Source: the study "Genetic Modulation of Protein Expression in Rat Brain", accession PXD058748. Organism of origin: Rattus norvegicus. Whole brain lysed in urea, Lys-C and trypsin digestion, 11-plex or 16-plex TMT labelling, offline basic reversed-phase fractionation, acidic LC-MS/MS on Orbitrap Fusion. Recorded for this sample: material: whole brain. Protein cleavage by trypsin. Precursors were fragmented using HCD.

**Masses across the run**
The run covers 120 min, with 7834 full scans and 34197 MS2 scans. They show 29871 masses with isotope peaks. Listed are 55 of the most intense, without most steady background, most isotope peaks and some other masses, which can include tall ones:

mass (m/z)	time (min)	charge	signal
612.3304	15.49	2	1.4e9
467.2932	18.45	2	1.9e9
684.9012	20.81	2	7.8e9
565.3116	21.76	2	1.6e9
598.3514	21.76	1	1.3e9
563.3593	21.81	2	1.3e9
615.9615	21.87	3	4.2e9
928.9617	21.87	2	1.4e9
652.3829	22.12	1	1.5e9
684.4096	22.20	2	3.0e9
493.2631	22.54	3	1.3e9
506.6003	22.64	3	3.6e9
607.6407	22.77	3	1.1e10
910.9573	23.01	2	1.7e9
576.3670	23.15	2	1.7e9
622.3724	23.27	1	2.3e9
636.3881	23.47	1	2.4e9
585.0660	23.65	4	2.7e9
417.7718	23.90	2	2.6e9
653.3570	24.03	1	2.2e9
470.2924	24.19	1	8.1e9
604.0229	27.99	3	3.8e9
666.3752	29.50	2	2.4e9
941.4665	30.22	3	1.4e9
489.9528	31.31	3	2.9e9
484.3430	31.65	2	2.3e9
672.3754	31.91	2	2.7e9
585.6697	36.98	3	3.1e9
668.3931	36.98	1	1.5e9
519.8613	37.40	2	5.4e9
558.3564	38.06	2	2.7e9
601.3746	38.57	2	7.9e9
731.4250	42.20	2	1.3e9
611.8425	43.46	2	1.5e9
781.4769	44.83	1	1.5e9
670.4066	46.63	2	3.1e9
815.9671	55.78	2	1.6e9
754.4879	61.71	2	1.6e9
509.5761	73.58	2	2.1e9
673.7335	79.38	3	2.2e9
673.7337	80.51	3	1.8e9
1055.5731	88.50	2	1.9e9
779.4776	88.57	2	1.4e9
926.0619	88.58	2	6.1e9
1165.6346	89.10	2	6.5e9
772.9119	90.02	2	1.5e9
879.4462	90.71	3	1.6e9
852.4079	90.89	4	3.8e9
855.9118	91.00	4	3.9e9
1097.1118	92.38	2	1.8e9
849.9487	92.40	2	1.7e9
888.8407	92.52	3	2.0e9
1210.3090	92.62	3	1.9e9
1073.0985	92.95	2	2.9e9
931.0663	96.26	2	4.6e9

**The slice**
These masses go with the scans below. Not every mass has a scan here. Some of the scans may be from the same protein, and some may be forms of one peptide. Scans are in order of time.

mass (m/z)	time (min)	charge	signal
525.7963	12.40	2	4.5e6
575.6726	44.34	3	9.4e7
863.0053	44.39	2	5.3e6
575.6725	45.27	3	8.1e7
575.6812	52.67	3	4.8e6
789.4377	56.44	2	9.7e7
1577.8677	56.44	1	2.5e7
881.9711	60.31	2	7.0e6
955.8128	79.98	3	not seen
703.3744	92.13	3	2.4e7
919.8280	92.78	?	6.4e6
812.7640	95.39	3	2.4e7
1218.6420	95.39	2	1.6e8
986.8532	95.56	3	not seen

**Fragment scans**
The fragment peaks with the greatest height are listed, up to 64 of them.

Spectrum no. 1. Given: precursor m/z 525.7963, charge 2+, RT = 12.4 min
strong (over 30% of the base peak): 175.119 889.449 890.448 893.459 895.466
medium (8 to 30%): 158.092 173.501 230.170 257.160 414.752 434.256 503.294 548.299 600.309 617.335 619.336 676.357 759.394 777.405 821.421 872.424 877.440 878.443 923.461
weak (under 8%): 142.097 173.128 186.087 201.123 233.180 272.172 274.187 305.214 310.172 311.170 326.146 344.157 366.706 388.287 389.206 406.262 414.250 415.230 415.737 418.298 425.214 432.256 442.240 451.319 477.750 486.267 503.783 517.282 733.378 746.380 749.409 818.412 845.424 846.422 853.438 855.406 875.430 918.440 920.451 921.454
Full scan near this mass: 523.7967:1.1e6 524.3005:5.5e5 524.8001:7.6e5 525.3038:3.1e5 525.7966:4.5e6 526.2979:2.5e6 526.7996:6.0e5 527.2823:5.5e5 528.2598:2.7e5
Ions assigned: 158.092: y1-NH3, 175.119: y1, 257.160: y2-NH3, 274.187: y2, 305.214: whole tag, 344.157: internal NAGT, 406.262: a1, 415.230: y4-NH3, 432.256: y4, 434.256: b1, 486.267: y5-NH3, 503.294: y5, 517.282: p-NH3^2, 548.299: b2, 600.309: y6-NH3, 617.335: y6, 619.336: b3, 676.357: b4, 749.409: a5, 759.394: b5-H2O, 777.405: b5
Putative peptide: [+304.2071]-ENAGTVR
Match probability: 0.99
Not ruled out: none
Protein: Protein pelota homolog (Pelo, Q5XIP1)

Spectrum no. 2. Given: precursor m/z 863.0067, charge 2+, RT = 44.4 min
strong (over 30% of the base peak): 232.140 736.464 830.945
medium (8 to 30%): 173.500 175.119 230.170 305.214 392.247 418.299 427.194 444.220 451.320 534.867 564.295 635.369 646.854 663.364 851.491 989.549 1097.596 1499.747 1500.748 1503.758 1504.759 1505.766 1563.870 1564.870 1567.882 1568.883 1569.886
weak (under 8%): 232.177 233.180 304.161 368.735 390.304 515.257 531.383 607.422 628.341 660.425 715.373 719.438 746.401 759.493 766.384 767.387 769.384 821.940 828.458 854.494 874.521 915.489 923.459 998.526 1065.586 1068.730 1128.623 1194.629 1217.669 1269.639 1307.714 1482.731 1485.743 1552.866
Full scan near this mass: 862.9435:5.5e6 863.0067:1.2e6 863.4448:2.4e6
Ions assigned: 305.214: whole tag, 390.304: a1, 418.299: b1, 451.320: y1, 531.383: b2, 607.422: y2, 660.425: b3, 719.438: y3-NH3, 736.464: y3, 759.493: b4, 851.491: y4, 854.494: p-NH3^2, 874.521: b5, 989.549: b6, 1065.586: y6, 1194.629: y7, 1307.714: y8
Putative peptide: [+304.2071]-LIEVDDERK[+304.2071]
Match probability: 0.99
Not ruled out: none
Protein: Small ribosomal subunit protein eS6 (Rps6, P62755)

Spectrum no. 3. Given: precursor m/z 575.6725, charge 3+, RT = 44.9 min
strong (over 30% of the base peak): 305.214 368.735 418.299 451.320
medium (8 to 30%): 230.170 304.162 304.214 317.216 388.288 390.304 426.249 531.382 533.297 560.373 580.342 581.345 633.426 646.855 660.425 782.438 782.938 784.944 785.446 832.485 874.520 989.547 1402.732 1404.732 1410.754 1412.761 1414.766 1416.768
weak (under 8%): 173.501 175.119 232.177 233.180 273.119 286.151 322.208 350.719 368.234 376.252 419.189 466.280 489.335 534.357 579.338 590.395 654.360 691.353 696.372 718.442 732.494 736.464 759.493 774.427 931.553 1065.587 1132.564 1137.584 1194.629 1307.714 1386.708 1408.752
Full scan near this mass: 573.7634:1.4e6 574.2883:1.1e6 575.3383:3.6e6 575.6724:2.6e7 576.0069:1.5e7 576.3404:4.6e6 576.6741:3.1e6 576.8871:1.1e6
The same neutral mass as scan 2, at another charge. The peaks in common include scan 2's b4, b5, b6, y1, y3, y6, y7 and y8.
Ions assigned: 286.151: internal ER, 304.214: y2^2, 305.214: whole tag, 368.735: y3^2, 390.304: a1, 418.299: b1, 426.249: y4^2, 451.320: y1, 531.382: b2, 533.297: y6^2, 590.395: y2-NH3, 654.360: y8^2, 660.425: b3, 736.464: y3, 759.493: b4, 874.520: b5, 989.547: b6, 1065.587: y6, 1194.629: y7, 1307.714: y8
Putative peptide: [+304.2071]-LIEVDDERK[+304.2071]
Match probability: 0.99
Not ruled out: none
Protein: Small ribosomal subunit protein eS6 (Rps6, P62755)

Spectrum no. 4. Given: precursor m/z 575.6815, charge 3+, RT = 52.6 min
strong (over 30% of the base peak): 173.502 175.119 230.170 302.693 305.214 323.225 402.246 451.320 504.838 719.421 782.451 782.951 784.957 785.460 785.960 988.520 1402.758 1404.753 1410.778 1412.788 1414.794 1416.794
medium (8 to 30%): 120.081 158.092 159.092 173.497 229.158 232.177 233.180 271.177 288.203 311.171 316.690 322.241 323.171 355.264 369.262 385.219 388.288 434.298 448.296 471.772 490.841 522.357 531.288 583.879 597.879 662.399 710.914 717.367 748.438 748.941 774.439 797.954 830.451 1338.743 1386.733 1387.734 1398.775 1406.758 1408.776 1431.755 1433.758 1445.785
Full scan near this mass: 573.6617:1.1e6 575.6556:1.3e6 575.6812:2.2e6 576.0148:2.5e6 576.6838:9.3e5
Ions assigned: 158.092: y1-NH3, 159.092: imm. W, 175.119: y1, 271.177: y2-NH3, 288.203: y2, 305.214: whole tag, 311.171: y8^3, 369.262: b1^2, 385.219: y4-NH3, 402.246: y4, 448.296: b3^2, 504.838: b4^2, 531.288: y5, 597.879: b5^2, 662.399: b6^2, 710.914: b8-NH3^2, 717.367: y6, 719.421: b8^2, 830.451: y7, 988.520: y9
Putative peptide: [+304.2071]-K[+304.2071]GTLWEGGIR
Match probability: 0.99
Not ruled out: none
Protein: Arylsulfatase B (Arsb, P50430)

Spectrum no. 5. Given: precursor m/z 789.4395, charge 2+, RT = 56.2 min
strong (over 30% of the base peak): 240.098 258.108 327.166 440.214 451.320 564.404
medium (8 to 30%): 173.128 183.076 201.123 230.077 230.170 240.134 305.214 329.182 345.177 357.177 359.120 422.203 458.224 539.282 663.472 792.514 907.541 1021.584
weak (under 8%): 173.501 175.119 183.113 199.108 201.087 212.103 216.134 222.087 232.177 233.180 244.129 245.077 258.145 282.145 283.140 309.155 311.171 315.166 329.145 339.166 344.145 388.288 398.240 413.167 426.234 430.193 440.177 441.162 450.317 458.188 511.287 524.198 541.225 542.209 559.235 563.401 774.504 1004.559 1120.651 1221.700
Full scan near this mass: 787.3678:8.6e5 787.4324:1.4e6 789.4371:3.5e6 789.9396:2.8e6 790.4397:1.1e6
Ions assigned: 173.128: internal VT-CO, 183.076: b2-H2O, 183.113: internal VT-H2O, 201.087: b2, 201.123: internal VT, 230.077: internal ND, 240.098: b3-H2O, 240.134: internal GVT-H2O, 244.129: internal SGV, 245.077: internal DE, 258.108: b3, 258.145: internal GVT, 305.214: whole tag, 315.166: internal TVN, 329.145: internal VND, 329.182: a4, 339.166: b4-H2O, 344.145: internal DEV, 345.177: internal SGVT, 357.177: b4, 359.120: internal NDE, 430.193: internal TVND, 440.214: b5-H2O, 451.320: y1, 458.188: internal VNDE, 458.224: b5, 539.282: b6-H2O, 564.404: y2, 663.472: y3, 774.504: y4-H2O, 792.514: y4, 907.541: y5, 1004.559: y6-NH3, 1021.584: y6, 1120.651: y7, 1221.700: y8
Putative peptide: [+42.0106]-ASGVTVNDEVIK[+304.2071]
Match probability: 0.99
Not ruled out: none
Protein: Cofilin 2, muscle (Predicted), isoform CRA_b (Cfl2, A6HBL2)

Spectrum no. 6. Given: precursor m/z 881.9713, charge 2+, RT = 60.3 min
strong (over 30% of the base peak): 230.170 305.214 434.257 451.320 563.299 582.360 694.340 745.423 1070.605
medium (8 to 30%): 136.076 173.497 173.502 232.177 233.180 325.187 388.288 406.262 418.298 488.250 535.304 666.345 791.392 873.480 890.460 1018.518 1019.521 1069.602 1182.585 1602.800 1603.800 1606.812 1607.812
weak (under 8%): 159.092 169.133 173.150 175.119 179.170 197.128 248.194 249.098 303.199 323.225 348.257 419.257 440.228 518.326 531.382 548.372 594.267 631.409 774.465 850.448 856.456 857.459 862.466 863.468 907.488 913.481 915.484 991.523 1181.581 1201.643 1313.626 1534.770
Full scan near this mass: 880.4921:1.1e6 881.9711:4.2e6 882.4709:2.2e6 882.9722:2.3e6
Ions assigned: 136.076: imm. Y, 169.133: internal PV-CO, 197.128: internal PV, 305.214: whole tag, 325.187: internal PVQ, 406.262: a1, 434.257: b1, 451.320: y1, 488.250: internal PVQY, 535.304: y6^2, 563.299: b2, 582.360: y2, 666.345: a3, 694.340: b3, 745.423: y3, 791.392: b4, 856.456: y4-NH3, 857.459: y4-NH3 isotope, 862.466: a5, 863.468: a5 isotope, 873.480: y4, 890.460: b5, 1018.518: b6, 1069.602: y6, 1181.581: b7
Putative peptide: [+304.2071]-EEMPVQYMK[+304.2071]
Match probability: 0.99
Not ruled out: none
Protein: Beta-hexosaminidase subunit alpha (Hexa, Q641X3)

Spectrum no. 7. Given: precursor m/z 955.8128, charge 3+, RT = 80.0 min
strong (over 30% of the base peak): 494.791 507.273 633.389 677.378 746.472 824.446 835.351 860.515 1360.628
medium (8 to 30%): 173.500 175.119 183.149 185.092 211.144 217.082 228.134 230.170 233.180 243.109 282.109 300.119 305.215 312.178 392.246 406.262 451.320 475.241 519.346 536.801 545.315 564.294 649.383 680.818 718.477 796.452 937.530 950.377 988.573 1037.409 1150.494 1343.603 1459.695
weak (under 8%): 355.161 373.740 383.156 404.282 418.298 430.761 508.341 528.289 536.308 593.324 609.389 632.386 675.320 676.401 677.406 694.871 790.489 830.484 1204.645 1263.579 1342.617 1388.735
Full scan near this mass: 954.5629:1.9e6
Ions assigned: 175.119: y1, 183.149: internal PL-CO, 211.144: internal PL, 217.082: internal TD, 228.134: internal IN, 243.109: internal NQ, 305.215: whole tag, 312.178: y2, 406.262: b1, 475.241: y3, 519.346: b2, 633.389: b3, 675.320: y5, 680.818: y11^2, 718.477: a4, 746.472: b4, 835.351: y6, 860.515: b5, 950.377: y7, 988.573: b6, 1037.409: y8, 1150.494: y9, 1204.645: b8, 1263.579: y10, 1342.617: y11-H2O, 1343.603: y11-NH3, 1360.628: y11, 1388.735: b10-H2O, 1459.695: y12
Putative peptide: [+304.2071]-TININQTDTTVPLLSDC[+57.0215]AEYHR
Match probability: 0.99
Not ruled out: none
Protein: E3 ubiquitin-protein ligase HERC2 (Herc2, A0A0G2JUC9)

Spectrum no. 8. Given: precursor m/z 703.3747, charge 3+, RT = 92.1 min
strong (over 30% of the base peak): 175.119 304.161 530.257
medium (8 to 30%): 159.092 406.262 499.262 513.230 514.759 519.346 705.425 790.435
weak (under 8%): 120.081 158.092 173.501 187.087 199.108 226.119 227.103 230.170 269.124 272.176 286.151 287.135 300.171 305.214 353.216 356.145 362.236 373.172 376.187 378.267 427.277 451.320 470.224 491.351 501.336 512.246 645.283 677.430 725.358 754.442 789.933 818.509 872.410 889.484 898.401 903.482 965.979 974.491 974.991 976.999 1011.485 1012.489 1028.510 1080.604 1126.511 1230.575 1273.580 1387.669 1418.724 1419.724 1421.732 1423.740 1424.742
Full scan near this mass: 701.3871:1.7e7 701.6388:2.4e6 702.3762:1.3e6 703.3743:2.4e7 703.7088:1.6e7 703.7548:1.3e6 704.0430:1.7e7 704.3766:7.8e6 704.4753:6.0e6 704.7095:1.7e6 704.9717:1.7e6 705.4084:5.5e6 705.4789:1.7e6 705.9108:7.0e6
Ions assigned: 120.081: imm. F, 158.092: y1-NH3, 159.092: imm. W, 175.119: y1, 199.108: internal PE-CO, 227.103: internal PE, 272.176: internal LW-CO, 286.151: y2-H2O, 287.135: y2-NH3, 300.171: internal LW, 304.161: y2, 305.214: whole tag, 356.145: internal PEE, 376.187: internal LFD, 378.267: a1, 406.262: b1, 491.351: a2, 499.262: internal DINR, 501.336: b2-H2O, 512.246: y4-H2O, 513.230: y4-NH3, 514.759: y8^2, 519.346: b2, 530.257: y4, 645.283: y5, 677.430: a3, 705.425: b3, 789.933: b10^2, 790.435: b10^2 isotope, 818.509: b4, 898.401: y7-NH3, 1011.485: y8-NH3, 1012.489: y8-NH3 isotope, 1028.510: y8, 1080.604: b6, 1126.511: y9-NH3, 1273.580: y10-NH3
Putative peptide: [+304.2071]-TLWLFDINRDPEER
Match probability: 0.99
Not ruled out: none
Protein: Arylsulfatase B (Arsb, P50430)

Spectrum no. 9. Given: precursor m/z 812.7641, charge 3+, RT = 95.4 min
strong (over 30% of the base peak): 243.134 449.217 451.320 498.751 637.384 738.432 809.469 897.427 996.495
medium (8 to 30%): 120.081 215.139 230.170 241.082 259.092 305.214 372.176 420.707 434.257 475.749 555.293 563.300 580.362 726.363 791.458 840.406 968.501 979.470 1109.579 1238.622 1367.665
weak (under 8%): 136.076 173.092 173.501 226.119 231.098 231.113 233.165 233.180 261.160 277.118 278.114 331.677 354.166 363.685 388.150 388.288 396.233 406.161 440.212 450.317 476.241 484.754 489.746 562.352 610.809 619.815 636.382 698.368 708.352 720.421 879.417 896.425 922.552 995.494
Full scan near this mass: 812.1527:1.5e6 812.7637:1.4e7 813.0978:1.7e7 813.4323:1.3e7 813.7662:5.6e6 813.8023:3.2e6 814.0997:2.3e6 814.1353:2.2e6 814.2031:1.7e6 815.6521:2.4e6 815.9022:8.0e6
Ions assigned: 120.081: imm. F, 136.076: imm. Y, 173.092: internal AT, 215.139: internal IE-CO, 231.098: internal EE-CO, 233.165: internal FL-CO, 241.082: internal EE-H2O, 243.134: internal IE, 259.092: internal EE, 261.160: internal FL, 277.118: internal EF, 278.114: internal YN, 305.214: whole tag, 354.166: internal IEE-H2O, 372.176: internal IEE, 388.150: internal EEF-H2O, 396.233: y5-H2O^2, 406.161: internal EEF, 434.257: b1, 451.320: y1, 562.352: y2-H2O, 563.300: b2, 580.362: y2, 637.384: y3, 698.368: a3, 708.352: b3-H2O, 720.421: y4-H2O, 726.363: b3, 738.432: y4, 791.458: y5-H2O, 809.469: y5, 840.406: b4, 879.417: b5-H2O, 897.427: b5, 922.552: y6, 968.501: a6, 979.470: b6-NH3, 996.495: b6, 1109.579: b7, 1238.622: b8, 1367.665: b9
Putative peptide: [+304.2071]-EEYNGVIEEFLATGEK[+304.2071]
Match probability: 0.99
Not ruled out: none
Protein: Aminopeptidase B (Rnpep, O09175)

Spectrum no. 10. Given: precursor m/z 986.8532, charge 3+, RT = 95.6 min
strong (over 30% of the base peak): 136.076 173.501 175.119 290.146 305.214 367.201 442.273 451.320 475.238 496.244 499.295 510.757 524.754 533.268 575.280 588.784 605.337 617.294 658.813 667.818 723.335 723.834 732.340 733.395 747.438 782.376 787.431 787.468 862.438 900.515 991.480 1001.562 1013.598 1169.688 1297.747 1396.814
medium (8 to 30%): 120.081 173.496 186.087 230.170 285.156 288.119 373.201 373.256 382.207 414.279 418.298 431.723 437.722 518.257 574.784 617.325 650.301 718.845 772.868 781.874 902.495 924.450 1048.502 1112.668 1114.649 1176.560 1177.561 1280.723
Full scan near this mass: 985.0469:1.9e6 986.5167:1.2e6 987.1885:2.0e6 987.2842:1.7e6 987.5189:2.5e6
Ions assigned: 136.076: imm. Y, 175.119: y1, 186.087: internal GQ, 285.156: internal VQG, 288.119: internal GTE, 290.146: y2, 305.214: whole tag, 367.201: b3^2, 414.279: a1, 431.723: b4^2, 442.273: b1, 496.244: b5^2, 518.257: y4, 524.754: b6^2, 588.784: b7^2, 605.337: b2, 617.294: b8^2, 617.325: y5, 658.813: b9-H2O^2, 667.818: b9^2, 723.335: b10-H2O^2, 723.834: b10-H2O^2 isotope, 732.340: b10^2, 733.395: b3, 772.868: b11-H2O^2, 781.874: b11^2, 782.376: b11^2 isotope, 787.431: y7, 862.438: b4, 900.515: y8, 991.480: b5, 1013.598: y9, 1048.502: b6, 1112.668: y10, 1169.688: y11, 1176.560: b7, 1177.561: b7 isotope, 1280.723: y12-NH3, 1297.747: y12, 1396.814: y13
Putative peptide: [+304.2071]-HYQEEGQGTEVVQGVLLGLVVEDR
Match probability: 0.99
Not ruled out: none
Protein: Eukaryotic translation initiation factor 3 subunit H (Eif3h, Q6P9U8)

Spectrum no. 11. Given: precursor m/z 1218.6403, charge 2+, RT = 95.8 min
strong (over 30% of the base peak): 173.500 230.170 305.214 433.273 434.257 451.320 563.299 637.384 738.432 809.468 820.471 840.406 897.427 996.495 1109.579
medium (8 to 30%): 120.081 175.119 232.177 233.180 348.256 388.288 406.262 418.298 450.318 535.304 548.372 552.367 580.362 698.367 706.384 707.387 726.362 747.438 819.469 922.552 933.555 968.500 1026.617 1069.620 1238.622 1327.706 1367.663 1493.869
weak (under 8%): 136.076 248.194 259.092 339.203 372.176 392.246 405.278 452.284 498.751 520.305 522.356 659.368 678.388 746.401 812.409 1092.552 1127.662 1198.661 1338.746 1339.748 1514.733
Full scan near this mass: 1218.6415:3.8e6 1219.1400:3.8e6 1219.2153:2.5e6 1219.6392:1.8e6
The same neutral mass as scan 9, at another charge and at about the same time. Shared peaks include that scan's b8, b9, y1, y2, y3, y4, y5 and y6.
Ions assigned: 120.081: imm. F, 136.076: imm. Y, 259.092: internal EE, 305.214: whole tag, 372.176: internal IEE, 406.262: a1, 434.257: b1, 451.320: y1, 535.304: a2, 563.299: b2, 580.362: y2, 637.384: y3, 698.367: a3, 726.362: b3, 738.432: y4, 809.468: y5, 812.409: a4, 840.406: b4, 897.427: b5, 922.552: y6, 968.500: a6, 996.495: b6, 1069.620: y7, 1092.552: b7-NH3, 1109.579: b7, 1198.661: y8, 1238.622: b8, 1327.706: y9, 1367.663: b9, 1514.733: b10
Putative peptide: [+304.2071]-EEYNGVIEEFLATGEK[+304.2071]
Match probability: 0.99
Not ruled out: none
Protein: Aminopeptidase B (Rnpep, O09175)

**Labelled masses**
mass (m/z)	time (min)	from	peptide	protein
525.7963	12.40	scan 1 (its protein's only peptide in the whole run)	[+304.2071]-ENAGTVR	Pelo (rests on one peptide)
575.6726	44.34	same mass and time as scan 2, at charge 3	[+304.2071]-LIEVDDERK[+304.2071]	Rps6
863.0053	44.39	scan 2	[+304.2071]-LIEVDDERK[+304.2071]	Rps6
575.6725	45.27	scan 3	[+304.2071]-LIEVDDERK[+304.2071]	Rps6
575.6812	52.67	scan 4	[+304.2071]-K[+304.2071]GTLWEGGIR	Arsb
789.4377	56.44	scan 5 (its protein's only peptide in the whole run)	[+42.0106]-ASGVTVNDEVIK[+304.2071]	Cfl2 (rests on one peptide)
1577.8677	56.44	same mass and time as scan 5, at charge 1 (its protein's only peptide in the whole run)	[+42.0106]-ASGVTVNDEVIK[+304.2071]	Cfl2 (rests on one peptide)
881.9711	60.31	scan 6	[+304.2071]-EEMPVQYMK[+304.2071]	Hexa
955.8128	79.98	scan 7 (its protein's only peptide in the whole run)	[+304.2071]-TININQTDTTVPLLSDC[+57.0215]AEYHR	Herc2 (rests on one peptide)
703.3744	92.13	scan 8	[+304.2071]-TLWLFDINRDPEER	Arsb
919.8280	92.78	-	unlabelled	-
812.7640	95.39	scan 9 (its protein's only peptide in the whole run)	[+304.2071]-EEYNGVIEEFLATGEK[+304.2071]	Rnpep (rests on one peptide)
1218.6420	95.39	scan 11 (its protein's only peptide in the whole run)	[+304.2071]-EEYNGVIEEFLATGEK[+304.2071]	Rnpep (rests on one peptide)
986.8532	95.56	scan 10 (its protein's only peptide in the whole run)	[+304.2071]-HYQEEGQGTEVVQGVLLGLVVEDR	Eif3h (rests on one peptide)

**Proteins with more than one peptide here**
- Scans 4 and 8: 2 peptides of Arylsulfatase B (Arsb, P50430). These scans cover residues 313-322 and 466-479 of its 528 residues.